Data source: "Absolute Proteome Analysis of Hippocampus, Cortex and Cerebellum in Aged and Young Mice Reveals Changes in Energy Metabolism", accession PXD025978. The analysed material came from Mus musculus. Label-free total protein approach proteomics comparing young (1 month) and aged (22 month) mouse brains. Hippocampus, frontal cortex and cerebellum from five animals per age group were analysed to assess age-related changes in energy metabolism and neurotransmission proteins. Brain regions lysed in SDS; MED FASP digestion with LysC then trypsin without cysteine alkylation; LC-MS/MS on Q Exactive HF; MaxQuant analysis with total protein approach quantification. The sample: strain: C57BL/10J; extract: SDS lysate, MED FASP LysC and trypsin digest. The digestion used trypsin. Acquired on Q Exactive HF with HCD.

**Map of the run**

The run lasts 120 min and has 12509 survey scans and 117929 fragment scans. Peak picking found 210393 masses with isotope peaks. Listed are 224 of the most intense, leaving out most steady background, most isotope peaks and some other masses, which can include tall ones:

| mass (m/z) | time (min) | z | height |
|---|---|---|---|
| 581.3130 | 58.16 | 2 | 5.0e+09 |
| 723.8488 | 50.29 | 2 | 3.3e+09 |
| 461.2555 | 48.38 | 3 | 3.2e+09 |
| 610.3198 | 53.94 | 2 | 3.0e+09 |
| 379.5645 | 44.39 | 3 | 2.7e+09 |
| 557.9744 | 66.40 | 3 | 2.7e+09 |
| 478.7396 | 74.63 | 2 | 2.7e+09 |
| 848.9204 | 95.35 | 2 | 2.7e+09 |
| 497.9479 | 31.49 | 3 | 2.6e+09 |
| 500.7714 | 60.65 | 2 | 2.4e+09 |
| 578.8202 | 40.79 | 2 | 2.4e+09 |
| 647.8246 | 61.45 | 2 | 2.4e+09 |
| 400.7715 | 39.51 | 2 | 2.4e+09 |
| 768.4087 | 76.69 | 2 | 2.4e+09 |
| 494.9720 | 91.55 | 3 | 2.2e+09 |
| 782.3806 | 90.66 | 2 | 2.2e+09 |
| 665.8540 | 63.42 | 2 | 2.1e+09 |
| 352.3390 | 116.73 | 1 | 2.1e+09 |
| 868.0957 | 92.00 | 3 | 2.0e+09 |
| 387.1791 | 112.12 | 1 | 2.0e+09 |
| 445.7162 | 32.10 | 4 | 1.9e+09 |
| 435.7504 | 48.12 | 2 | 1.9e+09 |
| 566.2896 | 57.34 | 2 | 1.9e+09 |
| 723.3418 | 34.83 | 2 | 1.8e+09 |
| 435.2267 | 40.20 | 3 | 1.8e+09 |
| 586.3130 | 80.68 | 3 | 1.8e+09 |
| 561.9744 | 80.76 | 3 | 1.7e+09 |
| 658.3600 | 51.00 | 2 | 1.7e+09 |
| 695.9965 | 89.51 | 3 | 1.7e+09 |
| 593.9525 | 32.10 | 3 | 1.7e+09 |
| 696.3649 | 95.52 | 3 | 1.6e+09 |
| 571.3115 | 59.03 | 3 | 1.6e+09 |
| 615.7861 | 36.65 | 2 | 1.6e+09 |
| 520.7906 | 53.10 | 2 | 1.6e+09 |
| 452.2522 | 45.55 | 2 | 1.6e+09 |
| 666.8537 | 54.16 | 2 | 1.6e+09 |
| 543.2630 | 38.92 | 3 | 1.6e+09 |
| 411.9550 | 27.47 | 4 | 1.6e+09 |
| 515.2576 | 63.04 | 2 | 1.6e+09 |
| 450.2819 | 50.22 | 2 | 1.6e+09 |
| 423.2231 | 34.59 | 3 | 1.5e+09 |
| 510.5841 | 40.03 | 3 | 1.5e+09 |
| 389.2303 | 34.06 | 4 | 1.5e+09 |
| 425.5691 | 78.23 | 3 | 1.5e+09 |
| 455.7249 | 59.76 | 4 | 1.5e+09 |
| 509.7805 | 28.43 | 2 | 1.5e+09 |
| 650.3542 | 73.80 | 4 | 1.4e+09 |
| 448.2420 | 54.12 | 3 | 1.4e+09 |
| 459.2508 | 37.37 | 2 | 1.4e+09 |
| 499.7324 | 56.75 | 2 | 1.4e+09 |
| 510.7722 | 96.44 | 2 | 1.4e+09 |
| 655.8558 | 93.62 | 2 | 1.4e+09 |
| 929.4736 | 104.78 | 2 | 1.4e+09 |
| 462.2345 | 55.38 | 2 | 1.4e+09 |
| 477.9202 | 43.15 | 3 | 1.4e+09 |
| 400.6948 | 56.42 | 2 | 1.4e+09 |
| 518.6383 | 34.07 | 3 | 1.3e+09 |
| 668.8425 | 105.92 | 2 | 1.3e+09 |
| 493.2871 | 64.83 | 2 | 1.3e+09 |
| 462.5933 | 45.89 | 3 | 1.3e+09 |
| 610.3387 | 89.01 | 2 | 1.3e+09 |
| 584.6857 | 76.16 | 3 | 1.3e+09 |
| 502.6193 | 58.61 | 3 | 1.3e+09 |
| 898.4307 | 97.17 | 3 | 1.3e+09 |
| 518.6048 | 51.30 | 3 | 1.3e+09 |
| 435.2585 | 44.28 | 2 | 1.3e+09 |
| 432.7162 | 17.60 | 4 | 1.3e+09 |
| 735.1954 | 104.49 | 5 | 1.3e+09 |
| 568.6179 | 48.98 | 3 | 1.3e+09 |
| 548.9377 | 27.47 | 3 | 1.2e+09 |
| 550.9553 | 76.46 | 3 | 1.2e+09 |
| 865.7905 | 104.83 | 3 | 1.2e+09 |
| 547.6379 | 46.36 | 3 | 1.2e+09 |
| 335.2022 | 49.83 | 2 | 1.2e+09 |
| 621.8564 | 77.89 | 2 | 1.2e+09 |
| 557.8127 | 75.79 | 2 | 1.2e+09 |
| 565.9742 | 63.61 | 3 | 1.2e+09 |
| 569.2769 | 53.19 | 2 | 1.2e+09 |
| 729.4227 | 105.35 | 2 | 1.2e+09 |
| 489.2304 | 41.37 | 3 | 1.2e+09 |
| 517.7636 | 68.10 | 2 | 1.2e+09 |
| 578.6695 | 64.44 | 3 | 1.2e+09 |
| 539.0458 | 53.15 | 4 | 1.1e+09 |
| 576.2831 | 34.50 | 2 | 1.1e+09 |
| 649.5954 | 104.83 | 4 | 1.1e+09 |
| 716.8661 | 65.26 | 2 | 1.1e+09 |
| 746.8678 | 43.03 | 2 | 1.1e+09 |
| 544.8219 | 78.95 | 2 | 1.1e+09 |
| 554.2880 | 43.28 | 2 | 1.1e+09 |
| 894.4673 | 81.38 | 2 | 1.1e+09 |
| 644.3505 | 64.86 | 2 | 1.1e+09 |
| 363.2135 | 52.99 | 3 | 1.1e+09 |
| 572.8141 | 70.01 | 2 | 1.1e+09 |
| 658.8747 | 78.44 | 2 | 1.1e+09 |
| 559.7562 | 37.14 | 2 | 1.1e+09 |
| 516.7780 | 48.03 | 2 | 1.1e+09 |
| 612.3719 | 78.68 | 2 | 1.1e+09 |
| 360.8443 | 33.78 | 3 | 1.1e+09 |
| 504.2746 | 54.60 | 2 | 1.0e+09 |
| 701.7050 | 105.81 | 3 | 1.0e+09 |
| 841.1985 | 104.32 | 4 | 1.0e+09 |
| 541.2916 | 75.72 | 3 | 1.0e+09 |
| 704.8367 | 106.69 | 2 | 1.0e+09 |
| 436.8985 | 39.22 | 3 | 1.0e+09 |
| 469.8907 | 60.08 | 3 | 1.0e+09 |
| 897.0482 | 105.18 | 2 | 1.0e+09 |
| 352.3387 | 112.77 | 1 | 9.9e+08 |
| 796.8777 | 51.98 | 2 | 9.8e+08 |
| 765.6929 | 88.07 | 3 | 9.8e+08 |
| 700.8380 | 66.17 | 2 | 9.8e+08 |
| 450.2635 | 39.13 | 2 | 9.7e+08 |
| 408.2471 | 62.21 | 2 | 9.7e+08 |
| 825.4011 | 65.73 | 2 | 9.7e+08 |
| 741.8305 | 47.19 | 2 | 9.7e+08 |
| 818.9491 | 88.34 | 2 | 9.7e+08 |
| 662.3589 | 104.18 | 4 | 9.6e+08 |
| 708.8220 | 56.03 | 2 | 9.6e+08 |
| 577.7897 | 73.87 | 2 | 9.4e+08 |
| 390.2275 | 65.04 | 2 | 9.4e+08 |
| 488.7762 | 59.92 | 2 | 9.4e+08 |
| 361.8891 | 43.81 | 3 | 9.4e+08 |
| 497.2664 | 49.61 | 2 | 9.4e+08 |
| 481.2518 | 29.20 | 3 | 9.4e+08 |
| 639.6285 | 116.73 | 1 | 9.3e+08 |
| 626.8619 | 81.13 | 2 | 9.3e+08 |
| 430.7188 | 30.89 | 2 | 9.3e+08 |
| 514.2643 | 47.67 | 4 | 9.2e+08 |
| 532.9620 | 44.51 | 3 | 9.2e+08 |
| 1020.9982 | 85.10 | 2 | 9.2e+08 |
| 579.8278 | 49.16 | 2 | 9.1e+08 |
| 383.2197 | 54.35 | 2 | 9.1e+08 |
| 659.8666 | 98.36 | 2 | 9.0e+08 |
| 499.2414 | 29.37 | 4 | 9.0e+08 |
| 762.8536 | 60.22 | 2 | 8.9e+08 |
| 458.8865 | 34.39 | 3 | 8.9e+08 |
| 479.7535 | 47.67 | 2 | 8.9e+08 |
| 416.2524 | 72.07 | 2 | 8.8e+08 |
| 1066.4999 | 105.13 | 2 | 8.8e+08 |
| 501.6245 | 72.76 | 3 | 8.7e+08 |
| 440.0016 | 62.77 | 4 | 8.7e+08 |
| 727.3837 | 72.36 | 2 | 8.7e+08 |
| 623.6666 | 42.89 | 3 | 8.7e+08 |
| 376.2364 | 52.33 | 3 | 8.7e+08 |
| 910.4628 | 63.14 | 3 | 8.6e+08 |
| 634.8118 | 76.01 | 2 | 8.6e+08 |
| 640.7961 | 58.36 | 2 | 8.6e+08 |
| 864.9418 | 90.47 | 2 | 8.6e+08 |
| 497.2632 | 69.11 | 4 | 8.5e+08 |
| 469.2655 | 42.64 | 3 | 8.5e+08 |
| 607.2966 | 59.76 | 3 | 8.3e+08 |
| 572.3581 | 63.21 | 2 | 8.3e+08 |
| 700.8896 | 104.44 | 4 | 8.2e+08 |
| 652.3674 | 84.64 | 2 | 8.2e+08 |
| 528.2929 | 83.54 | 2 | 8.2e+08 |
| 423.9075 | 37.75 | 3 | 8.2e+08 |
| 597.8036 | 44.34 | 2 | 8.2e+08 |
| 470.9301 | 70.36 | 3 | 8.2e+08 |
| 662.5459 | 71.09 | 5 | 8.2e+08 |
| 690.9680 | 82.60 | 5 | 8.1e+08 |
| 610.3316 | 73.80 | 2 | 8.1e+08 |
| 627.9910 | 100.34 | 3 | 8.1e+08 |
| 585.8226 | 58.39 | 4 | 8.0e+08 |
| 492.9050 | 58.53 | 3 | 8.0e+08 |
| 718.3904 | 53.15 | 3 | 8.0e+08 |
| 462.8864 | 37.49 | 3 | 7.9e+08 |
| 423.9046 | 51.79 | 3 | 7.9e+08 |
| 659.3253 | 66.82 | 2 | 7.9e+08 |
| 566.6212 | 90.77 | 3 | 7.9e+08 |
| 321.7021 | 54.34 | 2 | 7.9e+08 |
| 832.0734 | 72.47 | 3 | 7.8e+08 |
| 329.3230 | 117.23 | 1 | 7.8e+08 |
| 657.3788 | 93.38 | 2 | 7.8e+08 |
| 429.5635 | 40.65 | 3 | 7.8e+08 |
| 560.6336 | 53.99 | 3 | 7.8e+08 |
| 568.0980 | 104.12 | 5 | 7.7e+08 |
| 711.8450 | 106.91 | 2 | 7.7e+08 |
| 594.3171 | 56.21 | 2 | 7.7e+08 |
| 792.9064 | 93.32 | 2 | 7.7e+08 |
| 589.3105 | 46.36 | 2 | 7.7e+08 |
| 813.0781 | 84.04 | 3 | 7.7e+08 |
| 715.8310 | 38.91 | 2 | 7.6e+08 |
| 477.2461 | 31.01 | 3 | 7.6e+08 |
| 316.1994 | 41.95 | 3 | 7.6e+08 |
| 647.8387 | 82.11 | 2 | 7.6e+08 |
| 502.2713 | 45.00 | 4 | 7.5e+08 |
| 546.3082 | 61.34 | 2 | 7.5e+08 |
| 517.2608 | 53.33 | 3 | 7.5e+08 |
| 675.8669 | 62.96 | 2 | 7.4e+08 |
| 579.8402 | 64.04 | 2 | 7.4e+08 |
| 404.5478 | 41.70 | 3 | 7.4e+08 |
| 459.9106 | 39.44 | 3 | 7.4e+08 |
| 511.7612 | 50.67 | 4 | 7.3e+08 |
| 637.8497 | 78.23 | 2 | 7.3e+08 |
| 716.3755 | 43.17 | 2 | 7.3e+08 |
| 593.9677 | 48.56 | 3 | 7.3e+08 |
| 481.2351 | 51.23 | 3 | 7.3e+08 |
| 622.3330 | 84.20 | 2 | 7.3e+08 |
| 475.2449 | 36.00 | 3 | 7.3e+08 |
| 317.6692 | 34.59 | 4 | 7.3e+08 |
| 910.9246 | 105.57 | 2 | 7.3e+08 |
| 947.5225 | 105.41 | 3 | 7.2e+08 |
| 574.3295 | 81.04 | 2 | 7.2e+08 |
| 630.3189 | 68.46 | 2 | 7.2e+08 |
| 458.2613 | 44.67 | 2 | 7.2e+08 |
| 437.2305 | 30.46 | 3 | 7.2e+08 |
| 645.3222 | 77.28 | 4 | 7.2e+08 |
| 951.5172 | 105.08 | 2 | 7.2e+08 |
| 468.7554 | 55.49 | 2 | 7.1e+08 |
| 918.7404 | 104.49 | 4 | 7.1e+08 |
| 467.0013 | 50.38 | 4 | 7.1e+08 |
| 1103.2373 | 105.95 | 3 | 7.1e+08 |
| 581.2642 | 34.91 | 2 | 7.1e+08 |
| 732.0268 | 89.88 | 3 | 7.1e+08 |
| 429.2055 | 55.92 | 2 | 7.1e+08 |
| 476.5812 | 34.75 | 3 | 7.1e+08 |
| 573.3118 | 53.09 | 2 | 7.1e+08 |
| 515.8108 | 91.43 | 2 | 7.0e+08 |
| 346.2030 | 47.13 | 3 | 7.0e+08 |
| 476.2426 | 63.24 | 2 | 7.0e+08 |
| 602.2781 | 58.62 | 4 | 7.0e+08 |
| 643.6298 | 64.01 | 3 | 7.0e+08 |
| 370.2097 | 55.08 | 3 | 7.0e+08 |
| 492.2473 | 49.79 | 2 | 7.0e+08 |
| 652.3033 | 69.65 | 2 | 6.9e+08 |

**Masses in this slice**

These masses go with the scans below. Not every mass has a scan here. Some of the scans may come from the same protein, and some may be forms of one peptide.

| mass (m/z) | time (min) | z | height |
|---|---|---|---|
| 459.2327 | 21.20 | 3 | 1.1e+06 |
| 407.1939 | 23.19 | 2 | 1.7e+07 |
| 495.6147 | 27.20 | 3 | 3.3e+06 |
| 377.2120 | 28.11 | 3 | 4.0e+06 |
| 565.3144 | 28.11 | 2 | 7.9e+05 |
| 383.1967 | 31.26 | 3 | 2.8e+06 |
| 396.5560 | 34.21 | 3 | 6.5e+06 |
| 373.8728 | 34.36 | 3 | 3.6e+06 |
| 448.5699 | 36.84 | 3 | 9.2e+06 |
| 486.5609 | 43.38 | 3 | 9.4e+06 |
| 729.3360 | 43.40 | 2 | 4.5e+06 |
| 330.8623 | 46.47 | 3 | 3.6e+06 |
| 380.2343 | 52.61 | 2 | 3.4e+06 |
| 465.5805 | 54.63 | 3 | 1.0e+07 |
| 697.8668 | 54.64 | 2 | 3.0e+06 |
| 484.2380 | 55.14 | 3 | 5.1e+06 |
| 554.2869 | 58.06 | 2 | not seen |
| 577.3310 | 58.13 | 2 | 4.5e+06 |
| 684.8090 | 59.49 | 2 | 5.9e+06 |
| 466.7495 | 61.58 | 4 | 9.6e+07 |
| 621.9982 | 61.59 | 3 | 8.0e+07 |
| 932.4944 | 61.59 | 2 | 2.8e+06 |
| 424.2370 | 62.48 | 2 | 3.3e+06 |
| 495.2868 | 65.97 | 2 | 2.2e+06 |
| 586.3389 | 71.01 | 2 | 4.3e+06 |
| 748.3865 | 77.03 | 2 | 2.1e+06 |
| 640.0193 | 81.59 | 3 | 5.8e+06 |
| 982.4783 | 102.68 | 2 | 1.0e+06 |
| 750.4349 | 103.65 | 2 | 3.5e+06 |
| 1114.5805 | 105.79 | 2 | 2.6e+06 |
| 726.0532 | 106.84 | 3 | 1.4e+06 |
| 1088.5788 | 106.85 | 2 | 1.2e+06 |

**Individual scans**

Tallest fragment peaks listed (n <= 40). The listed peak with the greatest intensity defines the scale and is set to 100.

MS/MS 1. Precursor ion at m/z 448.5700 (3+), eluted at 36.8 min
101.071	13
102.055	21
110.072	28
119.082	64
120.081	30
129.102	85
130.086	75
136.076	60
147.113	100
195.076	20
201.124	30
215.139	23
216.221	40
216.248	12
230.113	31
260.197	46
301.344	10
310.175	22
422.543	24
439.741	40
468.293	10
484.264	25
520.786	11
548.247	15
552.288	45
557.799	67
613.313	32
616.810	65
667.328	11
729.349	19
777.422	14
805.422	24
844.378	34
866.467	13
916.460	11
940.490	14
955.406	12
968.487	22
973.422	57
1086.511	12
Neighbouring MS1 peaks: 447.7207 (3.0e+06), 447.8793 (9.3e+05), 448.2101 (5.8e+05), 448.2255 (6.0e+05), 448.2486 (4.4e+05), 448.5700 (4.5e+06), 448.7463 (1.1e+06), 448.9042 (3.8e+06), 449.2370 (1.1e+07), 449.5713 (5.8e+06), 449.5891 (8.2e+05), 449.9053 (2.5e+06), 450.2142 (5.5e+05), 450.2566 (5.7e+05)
Peak assignments:
mz,ion
147.113,y1
310.175,y2
866.467,y7
484.264,y8^2
557.799,y9^2
230.113,b2
129.102,y1-H2O
130.086,y1-NH3
613.313,y10-NH3^2
101.071,imm(Q)
102.055,imm(E)
120.081,imm(F)
136.076,imm(Y)
Matches:
* TQFTTREGLYK - very strong, 99%

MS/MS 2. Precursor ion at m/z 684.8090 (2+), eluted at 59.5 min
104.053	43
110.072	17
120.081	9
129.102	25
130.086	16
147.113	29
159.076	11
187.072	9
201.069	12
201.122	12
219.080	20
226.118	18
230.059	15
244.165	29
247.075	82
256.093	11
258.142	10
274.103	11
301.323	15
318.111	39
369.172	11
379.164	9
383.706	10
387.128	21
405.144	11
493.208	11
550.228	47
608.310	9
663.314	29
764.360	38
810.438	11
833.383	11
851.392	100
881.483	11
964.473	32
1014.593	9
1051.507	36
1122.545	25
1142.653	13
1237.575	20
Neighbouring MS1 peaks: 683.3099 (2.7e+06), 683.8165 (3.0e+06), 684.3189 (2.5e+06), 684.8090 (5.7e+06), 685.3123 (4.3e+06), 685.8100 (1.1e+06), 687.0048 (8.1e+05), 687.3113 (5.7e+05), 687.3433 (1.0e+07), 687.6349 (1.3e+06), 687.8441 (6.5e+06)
Peak assignments:
mz,ion
147.113,y1
379.164,y3
493.208,y4
550.228,y5
663.314,y6
764.360,y7
851.392,y8
964.473,y9
1051.507,y10
1122.545,y11
1237.575,y12
247.075,b2
318.111,b3
405.144,b4
129.102,y1-H2O
130.086,y1-NH3
258.142,y2-H2O
833.383,y8-H2O
387.128,b4-H2O
219.080,a2
159.076,int. AS
187.072,int. DA
201.122,int. SL
256.093,int. DAS-H2O
274.103,int. DAS
104.053,imm(M)
Matches:
* MDASLSTLGNCEK - very strong, 99%

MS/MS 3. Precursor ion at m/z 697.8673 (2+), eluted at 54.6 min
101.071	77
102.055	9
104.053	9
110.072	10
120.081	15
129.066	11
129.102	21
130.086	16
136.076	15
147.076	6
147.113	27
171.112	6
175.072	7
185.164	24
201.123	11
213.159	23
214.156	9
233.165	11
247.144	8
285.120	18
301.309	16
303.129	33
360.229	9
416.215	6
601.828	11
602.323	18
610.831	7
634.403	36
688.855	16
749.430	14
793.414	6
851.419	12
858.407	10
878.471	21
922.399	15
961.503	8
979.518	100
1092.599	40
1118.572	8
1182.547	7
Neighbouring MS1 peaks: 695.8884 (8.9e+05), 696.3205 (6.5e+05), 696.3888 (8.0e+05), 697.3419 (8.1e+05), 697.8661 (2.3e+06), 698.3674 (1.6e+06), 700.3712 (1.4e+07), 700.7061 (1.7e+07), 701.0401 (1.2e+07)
Peak assignments:
mz,ion
147.113,y1
634.403,y5
749.430,y6
878.471,y7
979.518,y8
1092.599,y9
610.831,y10^2
175.072,b2
303.129,b3
416.215,b4
129.102,y1-H2O
130.086,y1-NH3
961.503,y8-H2O
601.828,y10-H2O^2
602.323,y10-NH3^2
285.120,b3-H2O
147.076,a2
688.855,prec-H2O^2
101.071,imm(Q)
102.055,imm(E)
120.081,imm(F)
Matches:
* SSQITEDFRALK - very strong, 99%

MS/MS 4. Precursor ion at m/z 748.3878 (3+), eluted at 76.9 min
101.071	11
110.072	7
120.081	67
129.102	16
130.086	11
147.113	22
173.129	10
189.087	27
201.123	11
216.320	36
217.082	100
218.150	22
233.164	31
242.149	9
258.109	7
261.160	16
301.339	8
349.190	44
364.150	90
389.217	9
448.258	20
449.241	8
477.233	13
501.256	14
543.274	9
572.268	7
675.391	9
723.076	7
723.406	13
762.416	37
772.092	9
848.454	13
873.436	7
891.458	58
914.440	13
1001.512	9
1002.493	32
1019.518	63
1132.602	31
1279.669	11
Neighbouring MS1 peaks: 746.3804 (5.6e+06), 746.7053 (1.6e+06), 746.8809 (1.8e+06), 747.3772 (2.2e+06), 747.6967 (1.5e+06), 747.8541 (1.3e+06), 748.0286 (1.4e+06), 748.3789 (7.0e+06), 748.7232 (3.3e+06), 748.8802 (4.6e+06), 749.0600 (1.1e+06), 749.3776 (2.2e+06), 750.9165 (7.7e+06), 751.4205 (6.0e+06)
Peak assignments: none made
Matches: no peptide assigned

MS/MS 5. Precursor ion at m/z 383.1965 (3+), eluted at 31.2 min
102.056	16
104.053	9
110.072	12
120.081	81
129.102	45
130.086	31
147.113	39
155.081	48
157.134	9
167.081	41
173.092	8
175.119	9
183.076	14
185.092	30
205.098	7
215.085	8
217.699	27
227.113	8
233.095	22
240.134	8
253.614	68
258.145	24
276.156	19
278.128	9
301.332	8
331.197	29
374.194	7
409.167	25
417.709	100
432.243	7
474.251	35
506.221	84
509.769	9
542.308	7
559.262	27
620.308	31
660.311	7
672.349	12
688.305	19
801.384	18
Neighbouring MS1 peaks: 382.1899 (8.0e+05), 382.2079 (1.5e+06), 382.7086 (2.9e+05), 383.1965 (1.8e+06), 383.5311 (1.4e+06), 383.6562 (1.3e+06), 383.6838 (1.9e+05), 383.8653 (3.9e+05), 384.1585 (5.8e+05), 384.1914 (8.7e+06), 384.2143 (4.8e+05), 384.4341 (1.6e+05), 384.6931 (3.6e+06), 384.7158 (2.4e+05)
Peak assignments:
mz,ion
147.113,y1
276.156,y2
374.194,y5^2
417.709,y6^2
474.251,y7^2
509.769,y8^2
129.102,y1-H2O
130.086,y1-NH3
258.145,y2-H2O
183.076,b2-H2O
102.056,a1
173.092,a2
559.262,int. SRWE
Matches:
* EALSRWEEK - very strong, 99%

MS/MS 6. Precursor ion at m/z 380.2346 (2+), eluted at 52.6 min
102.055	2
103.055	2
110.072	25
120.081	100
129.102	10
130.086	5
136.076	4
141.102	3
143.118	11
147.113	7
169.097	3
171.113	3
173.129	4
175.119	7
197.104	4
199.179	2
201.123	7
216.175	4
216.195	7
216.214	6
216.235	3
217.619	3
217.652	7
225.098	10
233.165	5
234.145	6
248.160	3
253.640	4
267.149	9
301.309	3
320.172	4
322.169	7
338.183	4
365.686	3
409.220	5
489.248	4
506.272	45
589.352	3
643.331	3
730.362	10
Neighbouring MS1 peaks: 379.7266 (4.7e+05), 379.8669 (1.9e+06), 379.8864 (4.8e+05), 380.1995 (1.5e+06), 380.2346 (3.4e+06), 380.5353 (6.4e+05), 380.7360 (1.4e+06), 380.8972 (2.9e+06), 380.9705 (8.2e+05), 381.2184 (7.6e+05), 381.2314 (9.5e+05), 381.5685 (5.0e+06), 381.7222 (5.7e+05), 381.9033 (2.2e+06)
Peak assignments: none made
Matches: no confident match

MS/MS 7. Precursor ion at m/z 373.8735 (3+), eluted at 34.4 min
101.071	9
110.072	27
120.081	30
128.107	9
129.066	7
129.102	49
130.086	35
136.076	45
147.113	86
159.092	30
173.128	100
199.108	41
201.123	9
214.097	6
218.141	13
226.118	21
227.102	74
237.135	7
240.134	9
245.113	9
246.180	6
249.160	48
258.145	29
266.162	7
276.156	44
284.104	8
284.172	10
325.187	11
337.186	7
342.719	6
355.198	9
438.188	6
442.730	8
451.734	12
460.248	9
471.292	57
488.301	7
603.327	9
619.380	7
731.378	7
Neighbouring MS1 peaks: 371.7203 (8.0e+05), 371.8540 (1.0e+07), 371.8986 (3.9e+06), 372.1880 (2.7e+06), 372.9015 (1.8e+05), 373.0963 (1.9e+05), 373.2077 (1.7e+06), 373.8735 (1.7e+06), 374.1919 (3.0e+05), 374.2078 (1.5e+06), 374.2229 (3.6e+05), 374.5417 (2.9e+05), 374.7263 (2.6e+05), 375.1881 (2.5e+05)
Peak assignments:
mz,ion
147.113,y1
284.172,y2
460.248,y7^2
201.123,b2
129.102,y1-H2O
130.086,y1-NH3
266.162,y2-H2O
451.734,y7-NH3^2
173.128,a2
438.188,int. WNH
110.072,imm(H)
159.092,imm(W)
Matches:
* SIWNHVVHK - strong, 90%

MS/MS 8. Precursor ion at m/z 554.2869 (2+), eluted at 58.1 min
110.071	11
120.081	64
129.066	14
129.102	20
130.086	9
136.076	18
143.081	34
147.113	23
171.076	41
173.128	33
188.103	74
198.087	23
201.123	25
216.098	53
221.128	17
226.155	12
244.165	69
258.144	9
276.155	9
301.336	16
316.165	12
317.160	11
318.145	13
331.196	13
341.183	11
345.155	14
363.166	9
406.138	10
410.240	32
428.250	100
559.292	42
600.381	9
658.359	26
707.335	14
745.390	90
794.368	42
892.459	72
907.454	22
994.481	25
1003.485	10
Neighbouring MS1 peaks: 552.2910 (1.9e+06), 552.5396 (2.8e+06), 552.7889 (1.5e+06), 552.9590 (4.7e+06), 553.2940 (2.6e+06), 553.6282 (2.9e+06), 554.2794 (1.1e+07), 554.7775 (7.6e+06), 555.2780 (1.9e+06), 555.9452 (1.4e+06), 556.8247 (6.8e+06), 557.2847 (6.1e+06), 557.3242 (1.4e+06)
Peak assignments:
mz,ion
147.113,y1
276.155,y2
707.335,y6
794.368,y7
907.454,y8
994.481,y9
201.123,b2
129.102,y1-H2O
130.086,y1-NH3
258.144,y2-H2O
173.128,a2
Matches:
* LSLSTNCIEK - very strong, 99%

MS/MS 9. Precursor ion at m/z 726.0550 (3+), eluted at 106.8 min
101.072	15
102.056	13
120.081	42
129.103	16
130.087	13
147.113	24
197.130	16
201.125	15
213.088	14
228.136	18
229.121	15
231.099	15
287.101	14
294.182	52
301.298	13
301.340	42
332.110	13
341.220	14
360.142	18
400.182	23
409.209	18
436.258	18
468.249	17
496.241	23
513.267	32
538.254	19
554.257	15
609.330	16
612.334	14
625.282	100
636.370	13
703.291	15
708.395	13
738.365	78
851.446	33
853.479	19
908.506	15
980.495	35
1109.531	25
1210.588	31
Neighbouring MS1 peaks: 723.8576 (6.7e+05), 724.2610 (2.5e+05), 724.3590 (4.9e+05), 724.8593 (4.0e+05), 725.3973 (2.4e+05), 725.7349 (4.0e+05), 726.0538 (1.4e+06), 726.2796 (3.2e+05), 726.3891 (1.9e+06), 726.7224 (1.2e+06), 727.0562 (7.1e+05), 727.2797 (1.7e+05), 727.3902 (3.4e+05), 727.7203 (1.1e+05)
Peak assignments:
mz,ion
147.113,y1
294.182,y2
409.209,y3
538.254,y4
625.282,y5
738.365,y6
851.446,y7
980.495,y8
1109.531,y9
1210.588,y10
229.121,b2
400.182,b4
513.267,b5
853.479,b8
129.103,y1-H2O
130.087,y1-NH3
496.241,b5-NH3
609.330,b6-NH3
708.395,b7-NH3
201.125,a2
213.088,int. TE-H2O
228.136,int. NL
231.099,int. TE
287.101,int. DGN
332.110,int. SED
341.220,int. NLL
360.142,int. TEE
101.072,imm(Q)
102.056,imm(E)
120.081,imm(F)
Matches:
* IDGNLLVQLTEEILSEDFK - strong, 90%

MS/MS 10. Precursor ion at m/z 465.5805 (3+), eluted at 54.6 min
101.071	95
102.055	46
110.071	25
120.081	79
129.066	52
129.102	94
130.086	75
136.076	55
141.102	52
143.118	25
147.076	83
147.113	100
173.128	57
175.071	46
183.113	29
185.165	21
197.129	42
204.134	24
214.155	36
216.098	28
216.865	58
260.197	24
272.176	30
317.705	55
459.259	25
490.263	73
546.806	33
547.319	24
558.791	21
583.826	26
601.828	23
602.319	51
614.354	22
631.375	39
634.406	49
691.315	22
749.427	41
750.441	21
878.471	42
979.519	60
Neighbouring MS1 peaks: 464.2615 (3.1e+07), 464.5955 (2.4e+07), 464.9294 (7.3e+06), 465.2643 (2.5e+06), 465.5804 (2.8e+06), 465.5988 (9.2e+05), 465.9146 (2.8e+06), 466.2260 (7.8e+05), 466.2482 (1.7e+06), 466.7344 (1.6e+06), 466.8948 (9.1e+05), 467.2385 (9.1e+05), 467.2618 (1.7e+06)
Same neutral mass as scan 3, at another charge and at about the same time. Recurring here: that scan's b2, y1, y5, y6, y7 and y8.
Peak assignments:
mz,ion
147.113,y1
260.197,y2
634.406,y5
317.705,y5^2
749.427,y6
878.471,y7
979.519,y8
490.263,y8^2
546.806,y9^2
175.071,b2
129.102,y1-H2O
130.086,y1-NH3
601.828,y10-H2O^2
602.319,y10-NH3^2
147.076,a2
216.098,int. SQ
101.071,imm(Q)
102.055,imm(E)
120.081,imm(F)
Matches:
* SSQITEDFRALK - very strong, 99%

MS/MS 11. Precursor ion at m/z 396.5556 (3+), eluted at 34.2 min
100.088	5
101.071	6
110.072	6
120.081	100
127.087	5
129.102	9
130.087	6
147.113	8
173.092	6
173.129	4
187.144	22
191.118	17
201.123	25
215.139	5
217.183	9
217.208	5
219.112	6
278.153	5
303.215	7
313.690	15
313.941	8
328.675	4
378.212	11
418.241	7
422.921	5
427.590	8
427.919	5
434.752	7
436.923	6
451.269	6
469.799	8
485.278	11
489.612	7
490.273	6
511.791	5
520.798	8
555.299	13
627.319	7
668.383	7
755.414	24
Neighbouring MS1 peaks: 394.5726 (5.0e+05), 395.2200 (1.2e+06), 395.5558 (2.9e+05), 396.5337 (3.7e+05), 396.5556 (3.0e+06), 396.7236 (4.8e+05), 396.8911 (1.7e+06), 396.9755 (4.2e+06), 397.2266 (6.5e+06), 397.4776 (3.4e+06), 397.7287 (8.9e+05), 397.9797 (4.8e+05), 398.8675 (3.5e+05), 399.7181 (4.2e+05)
Peak assignments:
mz,ion
147.113,y1
303.215,y2
418.241,y3
555.299,y4
278.153,y4^2
668.383,y5
755.414,y6
378.212,y6^2
434.752,y7^2
485.278,y8^2
520.798,y9^2
219.112,b2
129.102,y1-H2O
130.087,y1-NH3
511.791,y9-H2O^2
191.118,a2
173.092,int. AT
173.129,int. LS-CO
187.144,int. TL-CO
201.123,int. LS
215.139,int. TL
451.269,int. LSLH
110.072,imm(H)
120.081,imm(F)
Matches:
* FATLSLHDRK - very strong, 99%

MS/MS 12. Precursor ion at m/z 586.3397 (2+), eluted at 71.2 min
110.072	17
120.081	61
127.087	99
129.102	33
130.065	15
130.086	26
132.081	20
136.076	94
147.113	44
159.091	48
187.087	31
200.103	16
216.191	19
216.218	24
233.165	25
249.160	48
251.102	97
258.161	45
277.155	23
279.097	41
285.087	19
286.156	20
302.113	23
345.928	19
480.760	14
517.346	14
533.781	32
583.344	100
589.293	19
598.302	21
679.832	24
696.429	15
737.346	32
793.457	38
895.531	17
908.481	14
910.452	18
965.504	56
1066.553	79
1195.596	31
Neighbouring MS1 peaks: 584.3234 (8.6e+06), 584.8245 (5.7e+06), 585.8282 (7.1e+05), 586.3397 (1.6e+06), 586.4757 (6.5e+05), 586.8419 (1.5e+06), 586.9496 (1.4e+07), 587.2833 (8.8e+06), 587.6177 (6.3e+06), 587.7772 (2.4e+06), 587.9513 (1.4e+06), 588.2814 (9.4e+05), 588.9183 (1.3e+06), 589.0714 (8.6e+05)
Peak assignments:
mz,ion
147.113,y1
583.344,y5
696.429,y6
895.531,y8
277.155,b2
129.102,y1-H2O
130.086,y1-NH3
249.160,a2
136.076,imm(Y)
Matches:
* LYAQIPPIEK - strong, 90%
Likely co-fragmented peptide: VWDYETGDFERTLK [z=3] - b2 286.156, y4 517.346, y6 793.457, y7 908.481, y8 965.504, y9 1066.553, y10 1195.596

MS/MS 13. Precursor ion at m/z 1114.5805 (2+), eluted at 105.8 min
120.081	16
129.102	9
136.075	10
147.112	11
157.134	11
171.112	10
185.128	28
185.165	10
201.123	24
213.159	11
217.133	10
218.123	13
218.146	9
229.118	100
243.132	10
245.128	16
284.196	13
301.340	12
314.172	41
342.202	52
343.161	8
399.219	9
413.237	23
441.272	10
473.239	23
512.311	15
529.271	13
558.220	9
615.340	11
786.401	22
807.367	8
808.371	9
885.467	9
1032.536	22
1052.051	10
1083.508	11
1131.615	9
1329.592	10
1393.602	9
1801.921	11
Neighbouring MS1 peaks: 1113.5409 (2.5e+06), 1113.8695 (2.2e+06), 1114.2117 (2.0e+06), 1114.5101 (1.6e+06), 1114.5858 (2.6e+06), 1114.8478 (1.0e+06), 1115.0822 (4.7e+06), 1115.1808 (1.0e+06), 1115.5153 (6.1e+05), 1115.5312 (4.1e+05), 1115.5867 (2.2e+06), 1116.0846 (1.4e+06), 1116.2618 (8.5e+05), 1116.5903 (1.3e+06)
Peak assignments:
mz,ion
147.112,y1
615.340,y5
786.401,y7
885.467,y8
1032.536,y9
1131.615,y10
1801.921,y16
185.128,b2
314.172,b3
129.102,y1-H2O
157.134,a2
558.220,int. PCLED
120.081,imm(F)
Matches:
* LAELPCLEDLVFVGNPLEEK - strong, 90%

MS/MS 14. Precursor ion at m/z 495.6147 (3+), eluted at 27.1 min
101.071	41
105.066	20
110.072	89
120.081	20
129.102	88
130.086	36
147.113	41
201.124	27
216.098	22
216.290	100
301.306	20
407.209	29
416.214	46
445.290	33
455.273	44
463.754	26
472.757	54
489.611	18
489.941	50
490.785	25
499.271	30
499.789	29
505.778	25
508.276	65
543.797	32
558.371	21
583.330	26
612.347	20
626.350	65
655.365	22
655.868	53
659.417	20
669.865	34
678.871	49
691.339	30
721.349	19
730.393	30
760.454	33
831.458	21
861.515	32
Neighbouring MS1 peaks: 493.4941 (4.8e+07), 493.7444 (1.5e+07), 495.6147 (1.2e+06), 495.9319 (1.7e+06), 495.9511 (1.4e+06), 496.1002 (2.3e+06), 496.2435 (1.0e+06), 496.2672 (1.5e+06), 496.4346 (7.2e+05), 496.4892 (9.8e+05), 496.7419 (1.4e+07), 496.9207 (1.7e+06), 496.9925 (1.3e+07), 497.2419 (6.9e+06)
Peak assignments:
mz,ion
147.113,y1
455.273,b4
583.330,b5
505.778,b9^2
626.350,b11^2
669.865,b12^2
129.102,y1-H2O
130.086,y1-NH3
489.611,prec-H2O^3
489.941,prec-NH3^3
101.071,imm(Q)
Matches:
* NRALQAAERLQSK - very strong, 99%

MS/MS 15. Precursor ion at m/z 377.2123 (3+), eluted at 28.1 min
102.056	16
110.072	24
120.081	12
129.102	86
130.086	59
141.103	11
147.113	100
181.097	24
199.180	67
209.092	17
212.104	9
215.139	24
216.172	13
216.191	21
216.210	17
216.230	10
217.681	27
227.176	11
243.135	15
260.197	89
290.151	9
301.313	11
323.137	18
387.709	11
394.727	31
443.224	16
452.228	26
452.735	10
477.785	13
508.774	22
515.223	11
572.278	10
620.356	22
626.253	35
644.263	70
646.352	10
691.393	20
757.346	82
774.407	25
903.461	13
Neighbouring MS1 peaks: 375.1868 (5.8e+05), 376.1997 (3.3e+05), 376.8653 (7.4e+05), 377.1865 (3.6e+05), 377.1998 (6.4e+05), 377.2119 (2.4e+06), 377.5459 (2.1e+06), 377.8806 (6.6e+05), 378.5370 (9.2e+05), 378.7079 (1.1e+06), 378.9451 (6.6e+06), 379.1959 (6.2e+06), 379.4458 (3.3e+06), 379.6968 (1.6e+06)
Peak assignments:
mz,ion
147.113,y1
260.197,y2
646.352,y5
774.407,y6
387.709,y6^2
903.461,y7
452.228,y7^2
508.774,y8^2
227.176,b2
129.102,y1-H2O
130.086,y1-NH3
443.224,y7-H2O^2
199.180,a2
215.139,int. LE-CO
243.135,int. LE
515.223,int. QDRD
102.056,imm(E)
Matches:
* LLEQDRDIK - very strong, 99%

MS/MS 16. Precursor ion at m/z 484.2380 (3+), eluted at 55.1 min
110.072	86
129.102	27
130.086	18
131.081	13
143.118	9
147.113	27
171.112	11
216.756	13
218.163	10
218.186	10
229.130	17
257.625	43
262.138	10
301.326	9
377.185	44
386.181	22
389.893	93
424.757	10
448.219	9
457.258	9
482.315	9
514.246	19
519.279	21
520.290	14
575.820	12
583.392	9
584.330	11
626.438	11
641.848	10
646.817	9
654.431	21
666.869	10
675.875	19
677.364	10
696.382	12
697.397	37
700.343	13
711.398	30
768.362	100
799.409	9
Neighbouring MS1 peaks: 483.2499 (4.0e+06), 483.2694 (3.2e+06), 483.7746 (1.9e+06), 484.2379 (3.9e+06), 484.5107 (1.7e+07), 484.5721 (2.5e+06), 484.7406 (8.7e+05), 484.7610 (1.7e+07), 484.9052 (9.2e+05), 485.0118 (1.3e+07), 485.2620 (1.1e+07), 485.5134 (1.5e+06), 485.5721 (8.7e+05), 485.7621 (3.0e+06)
Peak assignments: none made
Matches: not identified

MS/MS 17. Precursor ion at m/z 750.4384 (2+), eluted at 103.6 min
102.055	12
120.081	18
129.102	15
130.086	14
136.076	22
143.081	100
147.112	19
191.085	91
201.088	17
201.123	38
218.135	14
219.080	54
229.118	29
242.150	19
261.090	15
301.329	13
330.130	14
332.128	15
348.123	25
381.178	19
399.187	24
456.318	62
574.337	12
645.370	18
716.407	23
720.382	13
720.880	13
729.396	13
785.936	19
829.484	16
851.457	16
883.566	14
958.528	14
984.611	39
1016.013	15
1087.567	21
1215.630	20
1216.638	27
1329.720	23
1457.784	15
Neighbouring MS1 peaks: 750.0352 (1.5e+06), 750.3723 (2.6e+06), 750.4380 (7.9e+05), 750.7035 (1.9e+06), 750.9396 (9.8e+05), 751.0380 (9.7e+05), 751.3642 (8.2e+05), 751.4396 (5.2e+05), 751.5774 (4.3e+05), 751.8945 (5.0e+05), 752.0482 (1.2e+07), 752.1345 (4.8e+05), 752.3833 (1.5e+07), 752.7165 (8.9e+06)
Peak assignments:
mz,ion
147.112,y1
456.318,y4
883.566,y8
984.611,y9
229.118,b2
129.102,y1-H2O
130.086,y1-NH3
399.187,b4-H2O
201.123,a2
Matches:
* DLSTVTSLQVPVLK - strong, 90%

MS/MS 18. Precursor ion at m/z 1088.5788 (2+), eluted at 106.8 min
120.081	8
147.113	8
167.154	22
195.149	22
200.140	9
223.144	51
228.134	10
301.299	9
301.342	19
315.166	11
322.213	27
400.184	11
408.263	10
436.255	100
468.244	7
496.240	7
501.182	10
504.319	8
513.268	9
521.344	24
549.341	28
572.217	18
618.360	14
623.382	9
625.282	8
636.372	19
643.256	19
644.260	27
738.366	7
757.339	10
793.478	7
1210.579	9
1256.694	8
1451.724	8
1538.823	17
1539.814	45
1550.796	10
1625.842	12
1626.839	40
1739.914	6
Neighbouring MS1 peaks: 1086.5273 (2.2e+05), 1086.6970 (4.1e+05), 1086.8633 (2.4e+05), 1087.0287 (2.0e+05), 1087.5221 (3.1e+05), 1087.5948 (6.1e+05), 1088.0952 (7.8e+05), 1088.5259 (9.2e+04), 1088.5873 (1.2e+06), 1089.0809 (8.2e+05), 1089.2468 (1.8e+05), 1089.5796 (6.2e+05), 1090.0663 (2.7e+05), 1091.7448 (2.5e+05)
The same neutral mass as scan 9, at another charge and at about the same time. Recurring here: that scan's b4, b5, y1, y5, y6 and y10.
Peak assignments:
mz,ion
147.113,y1
625.282,y5
738.366,y6
1210.579,y10
1451.724,y12
1550.796,y13
400.184,b4
513.268,b5
496.240,b5-NH3
120.081,imm(F)
Matches:
* IDGNLLVQLTEEILSEDFK - strong, 90%

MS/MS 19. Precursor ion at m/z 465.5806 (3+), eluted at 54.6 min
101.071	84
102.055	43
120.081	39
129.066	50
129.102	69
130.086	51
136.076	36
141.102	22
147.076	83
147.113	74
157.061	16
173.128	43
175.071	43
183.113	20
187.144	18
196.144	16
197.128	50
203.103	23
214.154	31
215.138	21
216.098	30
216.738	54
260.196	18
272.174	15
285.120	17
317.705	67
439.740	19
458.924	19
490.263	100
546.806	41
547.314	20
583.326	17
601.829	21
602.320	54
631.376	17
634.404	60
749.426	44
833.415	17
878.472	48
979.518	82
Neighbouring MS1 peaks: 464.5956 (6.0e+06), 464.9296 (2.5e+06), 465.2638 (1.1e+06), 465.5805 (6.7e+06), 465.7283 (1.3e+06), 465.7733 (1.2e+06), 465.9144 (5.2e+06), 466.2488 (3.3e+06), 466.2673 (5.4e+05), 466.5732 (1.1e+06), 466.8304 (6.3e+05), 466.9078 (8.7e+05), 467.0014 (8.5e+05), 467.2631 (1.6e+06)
The same neutral mass as scan 3, at another charge and at about the same time. Recurring here: that scan's b2, y1, y5, y6, y7 and y8.
Peak assignments:
mz,ion
147.113,y1
260.196,y2
634.404,y5
317.705,y5^2
749.426,y6
878.472,y7
439.740,y7^2
979.518,y8
490.263,y8^2
546.806,y9^2
175.071,b2
129.102,y1-H2O
130.086,y1-NH3
601.829,y10-H2O^2
602.320,y10-NH3^2
157.061,b2-H2O
285.120,b3-H2O
147.076,a2
187.144,int. IT-CO
197.128,int. IT-H2O
215.138,int. IT
216.098,int. SQ
101.071,imm(Q)
102.055,imm(E)
120.081,imm(F)
Matches:
* SSQITEDFRALK - very strong, 99%

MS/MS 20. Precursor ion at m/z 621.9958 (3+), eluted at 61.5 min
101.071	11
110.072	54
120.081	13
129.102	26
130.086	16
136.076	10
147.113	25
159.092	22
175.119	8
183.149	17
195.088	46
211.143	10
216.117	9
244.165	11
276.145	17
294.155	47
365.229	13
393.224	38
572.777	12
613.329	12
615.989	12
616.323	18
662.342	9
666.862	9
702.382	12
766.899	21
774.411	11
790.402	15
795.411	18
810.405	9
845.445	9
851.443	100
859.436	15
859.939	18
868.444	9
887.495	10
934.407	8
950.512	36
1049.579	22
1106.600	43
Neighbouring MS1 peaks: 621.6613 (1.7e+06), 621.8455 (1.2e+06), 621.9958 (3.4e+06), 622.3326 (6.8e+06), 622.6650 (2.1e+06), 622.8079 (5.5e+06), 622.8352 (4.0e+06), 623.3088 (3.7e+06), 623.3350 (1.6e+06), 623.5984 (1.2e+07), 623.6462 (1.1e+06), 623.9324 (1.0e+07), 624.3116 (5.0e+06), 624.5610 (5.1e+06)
Peak assignments:
mz,ion
147.113,y1
244.165,y2
774.411,y7
887.495,y8
662.342,b5
790.402,b6
766.899,b12^2
810.405,b13^2
129.102,y1-H2O
130.086,y1-NH3
120.081,b2-NH3^2
615.989,prec-NH3^3
101.071,imm(Q)
159.092,imm(W)
616.323,prec-NH3^3+i
Matches:
* VRFMQQWLETRGSPK picked at isotope +1 - strong, 90%
Likely co-fragmented peptide: HGVVPLATYMR [z=2] - y1 175.119, b2 195.088, b3 294.155, b4 393.224, y7 851.443, y8 950.512, y9 1049.579, y10 1106.600

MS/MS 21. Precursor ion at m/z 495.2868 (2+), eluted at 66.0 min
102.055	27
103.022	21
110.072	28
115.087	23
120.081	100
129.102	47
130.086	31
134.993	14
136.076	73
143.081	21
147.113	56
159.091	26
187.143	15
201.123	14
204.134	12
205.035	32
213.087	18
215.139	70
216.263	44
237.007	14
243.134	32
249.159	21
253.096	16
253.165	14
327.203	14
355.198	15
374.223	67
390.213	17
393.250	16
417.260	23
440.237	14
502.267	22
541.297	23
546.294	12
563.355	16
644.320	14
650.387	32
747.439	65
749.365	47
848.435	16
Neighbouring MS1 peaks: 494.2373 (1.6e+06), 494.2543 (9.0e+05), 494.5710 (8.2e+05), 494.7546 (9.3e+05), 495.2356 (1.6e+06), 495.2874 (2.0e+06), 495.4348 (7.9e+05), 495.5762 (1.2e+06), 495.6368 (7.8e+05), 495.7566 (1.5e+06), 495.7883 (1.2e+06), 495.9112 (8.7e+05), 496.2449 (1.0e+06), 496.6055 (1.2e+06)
Peak assignments:
mz,ion
147.113,y1
393.250,y3
563.355,y5
650.387,y6
747.439,y7
374.223,y7^2
243.134,b2
129.102,y1-H2O
130.086,y1-NH3
215.139,a2
355.198,int. PSGI
502.267,int. PSGIF
102.055,imm(E)
120.081,imm(F)
Matches:
* LEPSGIFVK - very strong, 99%

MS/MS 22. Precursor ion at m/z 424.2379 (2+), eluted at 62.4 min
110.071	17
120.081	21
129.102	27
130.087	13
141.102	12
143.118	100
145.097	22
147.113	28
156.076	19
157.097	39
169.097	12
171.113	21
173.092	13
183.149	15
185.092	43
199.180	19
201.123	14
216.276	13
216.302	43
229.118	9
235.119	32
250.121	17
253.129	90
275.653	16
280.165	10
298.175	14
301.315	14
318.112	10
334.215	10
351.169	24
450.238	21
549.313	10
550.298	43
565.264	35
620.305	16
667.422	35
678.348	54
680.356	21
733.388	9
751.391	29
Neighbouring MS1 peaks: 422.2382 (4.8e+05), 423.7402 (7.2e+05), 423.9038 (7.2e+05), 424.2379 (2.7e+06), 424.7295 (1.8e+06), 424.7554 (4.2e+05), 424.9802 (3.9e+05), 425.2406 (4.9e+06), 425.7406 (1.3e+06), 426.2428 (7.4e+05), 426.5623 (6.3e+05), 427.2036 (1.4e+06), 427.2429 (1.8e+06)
Peak assignments:
mz,ion
156.076,y1
253.129,y2
550.298,y5
275.653,y5^2
185.092,b2
298.175,b3
235.119,y2-H2O
280.165,b3-H2O
157.097,a2
110.071,imm(H)
Matches:
* SPLPSLPH - strong, 95%

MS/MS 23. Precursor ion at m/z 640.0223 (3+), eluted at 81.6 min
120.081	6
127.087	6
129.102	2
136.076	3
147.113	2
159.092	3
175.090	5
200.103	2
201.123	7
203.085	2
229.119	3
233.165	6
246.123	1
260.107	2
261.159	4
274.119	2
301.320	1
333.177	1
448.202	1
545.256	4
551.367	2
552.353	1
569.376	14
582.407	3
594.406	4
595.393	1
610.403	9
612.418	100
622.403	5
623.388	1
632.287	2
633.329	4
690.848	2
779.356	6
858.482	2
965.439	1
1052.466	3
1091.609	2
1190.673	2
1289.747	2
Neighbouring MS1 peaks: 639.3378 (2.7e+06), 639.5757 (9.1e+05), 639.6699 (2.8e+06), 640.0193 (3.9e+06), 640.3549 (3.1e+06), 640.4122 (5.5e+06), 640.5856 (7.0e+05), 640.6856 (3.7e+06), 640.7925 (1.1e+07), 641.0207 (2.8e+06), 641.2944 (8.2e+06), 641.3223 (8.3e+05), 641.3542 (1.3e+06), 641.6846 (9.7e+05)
Peak assignments:
mz,ion
147.113,y1
1091.609,y10
1190.673,y11
1289.747,y12
858.482,y17^2
203.085,b2
260.107,b3
129.102,y1-H2O
175.090,a2
Matches:
* AMGAAQVVVTDLSASRLTK - strong, 90%

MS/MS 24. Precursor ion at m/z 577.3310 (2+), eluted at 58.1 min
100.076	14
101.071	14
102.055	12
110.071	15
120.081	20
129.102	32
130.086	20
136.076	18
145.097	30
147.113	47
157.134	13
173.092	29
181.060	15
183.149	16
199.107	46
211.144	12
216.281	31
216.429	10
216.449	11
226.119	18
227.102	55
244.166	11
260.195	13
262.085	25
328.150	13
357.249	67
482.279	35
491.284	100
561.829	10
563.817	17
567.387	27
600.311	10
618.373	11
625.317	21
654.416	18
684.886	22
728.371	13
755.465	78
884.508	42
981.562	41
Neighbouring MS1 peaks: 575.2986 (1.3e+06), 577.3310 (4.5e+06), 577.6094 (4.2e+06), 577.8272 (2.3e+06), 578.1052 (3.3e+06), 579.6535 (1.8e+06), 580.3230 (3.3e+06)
Peak assignments:
mz,ion
147.113,y1
260.195,y2
357.249,y3
567.387,y5
654.416,y6
755.465,y7
884.508,y8
981.562,y9
491.284,y9^2
173.092,b2
129.102,y1-H2O
130.086,y1-NH3
482.279,y9-H2O^2
145.097,a2
183.149,int. PL-CO
199.107,int. TP
211.144,int. PL
227.102,int. PE
328.150,int. TPE
625.317,int. PETSPL
102.055,imm(E)
Matches:
* ATPETSPLPLK - strong, 90%

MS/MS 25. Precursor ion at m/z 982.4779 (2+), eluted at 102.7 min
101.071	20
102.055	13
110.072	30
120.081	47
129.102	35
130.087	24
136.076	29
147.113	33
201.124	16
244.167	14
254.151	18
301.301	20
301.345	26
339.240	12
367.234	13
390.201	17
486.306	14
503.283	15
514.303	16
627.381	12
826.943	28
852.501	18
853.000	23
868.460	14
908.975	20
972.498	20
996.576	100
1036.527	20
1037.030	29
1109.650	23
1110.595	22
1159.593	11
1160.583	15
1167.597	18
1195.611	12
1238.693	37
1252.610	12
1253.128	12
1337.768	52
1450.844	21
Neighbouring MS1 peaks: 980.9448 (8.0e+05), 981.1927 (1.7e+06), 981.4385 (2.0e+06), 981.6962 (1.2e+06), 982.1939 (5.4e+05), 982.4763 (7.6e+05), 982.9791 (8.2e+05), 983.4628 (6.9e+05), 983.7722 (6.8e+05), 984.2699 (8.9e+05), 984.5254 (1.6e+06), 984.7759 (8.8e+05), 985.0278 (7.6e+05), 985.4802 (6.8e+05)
Peak assignments: none made
Matches: unknown

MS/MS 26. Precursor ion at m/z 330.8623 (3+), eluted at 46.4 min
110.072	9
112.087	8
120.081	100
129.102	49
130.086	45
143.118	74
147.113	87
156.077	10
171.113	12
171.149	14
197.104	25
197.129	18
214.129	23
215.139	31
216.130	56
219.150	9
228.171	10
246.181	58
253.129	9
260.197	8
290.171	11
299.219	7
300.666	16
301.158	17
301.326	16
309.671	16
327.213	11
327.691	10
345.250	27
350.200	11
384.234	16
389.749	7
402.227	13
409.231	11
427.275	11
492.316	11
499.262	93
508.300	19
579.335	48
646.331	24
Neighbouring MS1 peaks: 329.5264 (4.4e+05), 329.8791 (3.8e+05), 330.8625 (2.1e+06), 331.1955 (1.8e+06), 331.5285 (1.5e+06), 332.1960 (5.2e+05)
Peak assignments:
mz,ion
147.113,y1
246.181,y2
345.250,y3
492.316,y4
214.129,b2
327.213,b3
384.234,b4
499.262,b5
646.331,b6
129.102,y1-H2O
130.086,y1-NH3
228.171,y2-H2O
197.104,b2-NH3
299.219,a3
143.118,int. IG-CO
171.113,int. IG
112.087,imm(R-NH3)
120.081,imm(F)
Matches:
* GRIGDFVVK - very strong, 99%

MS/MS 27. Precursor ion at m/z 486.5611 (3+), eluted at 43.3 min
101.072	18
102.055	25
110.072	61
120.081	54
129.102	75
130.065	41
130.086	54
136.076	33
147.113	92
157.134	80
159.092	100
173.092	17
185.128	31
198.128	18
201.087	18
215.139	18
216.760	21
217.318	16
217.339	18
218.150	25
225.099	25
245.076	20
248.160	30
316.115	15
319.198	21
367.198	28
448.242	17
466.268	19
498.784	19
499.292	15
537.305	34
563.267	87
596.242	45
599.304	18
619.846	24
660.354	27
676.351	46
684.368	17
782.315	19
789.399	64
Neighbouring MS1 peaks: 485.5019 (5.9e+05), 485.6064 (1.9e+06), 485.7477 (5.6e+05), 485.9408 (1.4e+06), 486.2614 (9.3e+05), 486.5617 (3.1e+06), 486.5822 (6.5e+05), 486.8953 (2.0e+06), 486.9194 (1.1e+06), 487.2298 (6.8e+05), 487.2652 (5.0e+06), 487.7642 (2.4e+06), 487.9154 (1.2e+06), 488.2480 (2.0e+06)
Peak assignments:
mz,ion
147.113,y1
248.160,y2
319.198,y3
448.242,y4
563.267,y5
676.351,y6
225.099,b2
596.242,b6
782.315,b7
129.102,y1-H2O
130.086,y1-NH3
173.092,int. AT
201.087,int. AE
245.076,int. DE
316.115,int. DEA
102.055,imm(E)
110.072,imm(H)
159.092,imm(W)
Matches:
* HSAEGNWIDEATK - very strong, 99%

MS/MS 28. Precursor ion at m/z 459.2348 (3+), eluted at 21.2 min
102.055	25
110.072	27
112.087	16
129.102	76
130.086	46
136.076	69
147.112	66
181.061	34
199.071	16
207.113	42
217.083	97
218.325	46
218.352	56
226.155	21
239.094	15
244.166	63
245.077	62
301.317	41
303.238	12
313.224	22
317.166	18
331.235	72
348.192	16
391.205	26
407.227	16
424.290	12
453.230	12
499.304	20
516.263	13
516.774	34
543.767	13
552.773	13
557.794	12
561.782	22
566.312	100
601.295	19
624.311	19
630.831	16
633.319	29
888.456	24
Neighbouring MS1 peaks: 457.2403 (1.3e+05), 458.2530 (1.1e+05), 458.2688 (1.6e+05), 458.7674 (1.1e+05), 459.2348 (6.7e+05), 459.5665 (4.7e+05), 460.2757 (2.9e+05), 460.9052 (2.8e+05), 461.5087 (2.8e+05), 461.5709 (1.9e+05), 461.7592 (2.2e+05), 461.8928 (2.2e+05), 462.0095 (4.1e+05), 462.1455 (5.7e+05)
Peak assignments: none made
Matches: none found

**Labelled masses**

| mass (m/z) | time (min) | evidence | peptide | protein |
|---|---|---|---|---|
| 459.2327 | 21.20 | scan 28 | unknown | - |
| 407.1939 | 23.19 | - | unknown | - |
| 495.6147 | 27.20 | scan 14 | NRALQAAERLQSK | Mpdz |
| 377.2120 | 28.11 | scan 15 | LLEQDRDIK | Garem1 |
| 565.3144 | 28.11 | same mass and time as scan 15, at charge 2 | LLEQDRDIK | Garem1 |
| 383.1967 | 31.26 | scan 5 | EALSRWEEK | Dnal1 |
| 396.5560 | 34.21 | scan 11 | FATLSLHDRK | Wdr20 |
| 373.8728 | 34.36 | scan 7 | SIWNHVVHK | Fads2 |
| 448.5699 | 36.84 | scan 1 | TQFTTREGLYK | Wdr20 |
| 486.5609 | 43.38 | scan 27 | HSAEGNWIDEATK | Dnal1 |
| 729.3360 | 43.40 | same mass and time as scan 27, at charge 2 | HSAEGNWIDEATK | Dnal1 |
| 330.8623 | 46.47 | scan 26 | GRIGDFVVK | Sord |
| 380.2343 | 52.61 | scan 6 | unknown | - |
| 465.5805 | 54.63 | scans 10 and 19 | SSQITEDFRALK | Fads2 |
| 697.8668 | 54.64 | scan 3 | SSQITEDFRALK | Fads2 |
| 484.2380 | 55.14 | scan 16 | unknown | - |
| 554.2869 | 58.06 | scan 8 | LSLSTNCIEK | Dnal1 |
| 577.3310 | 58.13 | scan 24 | ATPETSPLPLK | Garem1 |
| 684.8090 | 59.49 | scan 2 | MDASLSTLGNCEK | Dnal1 |
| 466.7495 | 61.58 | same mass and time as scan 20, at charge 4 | VRFMQQWLETRGSPK picked at isotope +1 | - |
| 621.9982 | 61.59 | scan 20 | VRFMQQWLETRGSPK picked at isotope +1 | - |
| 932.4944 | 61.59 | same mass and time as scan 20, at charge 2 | VRFMQQWLETRGSPK picked at isotope +1 | - |
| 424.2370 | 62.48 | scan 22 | SPLPSLPH | Mpdz |
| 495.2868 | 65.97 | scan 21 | LEPSGIFVK | Mpdz |
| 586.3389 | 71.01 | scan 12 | LYAQIPPIEK | Dnal1 |
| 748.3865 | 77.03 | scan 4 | unknown | - |
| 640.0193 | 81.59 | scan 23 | AMGAAQVVVTDLSASRLTK | Sord |
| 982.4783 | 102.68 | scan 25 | unknown | - |
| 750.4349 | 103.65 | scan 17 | DLSTVTSLQVPVLK | Ppp2r2c |
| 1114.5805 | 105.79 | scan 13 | LAELPCLEDLVFVGNPLEEK | Dnal1 |
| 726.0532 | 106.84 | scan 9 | IDGNLLVQLTEEILSEDFK | Garem1 |
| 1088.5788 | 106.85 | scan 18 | IDGNLLVQLTEEILSEDFK | Garem1 |

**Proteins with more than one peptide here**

- Scans 1 and 11: 2 peptides of WD repeat-containing protein 20 (Wdr20, Q3UWE6). These scans cover residues 15-25 and 461-470 of its 569 residues.
- Scans 2, 5, 8, 12, 13 and 27: 6 peptides of Dynein axonemal light chain 1 (Dnal1, Q05A62). These scans cover residues 9-17, 30-62 and 136-168 of its 190 residues.
- Scans 3, 7, 10 and 19: 2 peptides of Acyl-CoA 6-desaturase (Fads2, Q9Z0R9). These scans cover residues 106-117 and 191-199 of its 444 residues.
- Scans 9, 15, 18 and 24: 3 peptides of GRB2-associated and regulator of MAPK protein (Garem1, Q3UFT3). These scans cover residues 92-100, 737-747 and 838-856 of its 876 residues.
- Scans 14, 21 and 22: 3 peptides of Multiple PDZ domain protein (Mpdz, Q8VBX6). These scans cover residues 8-20, 401-409 and 1237-1244 of its 2055 residues.
- Scans 23 and 26: 2 peptides of Sorbitol dehydrogenase (Sord, Q64442). These scans cover residues 55-63 and 194-212 of its 357 residues.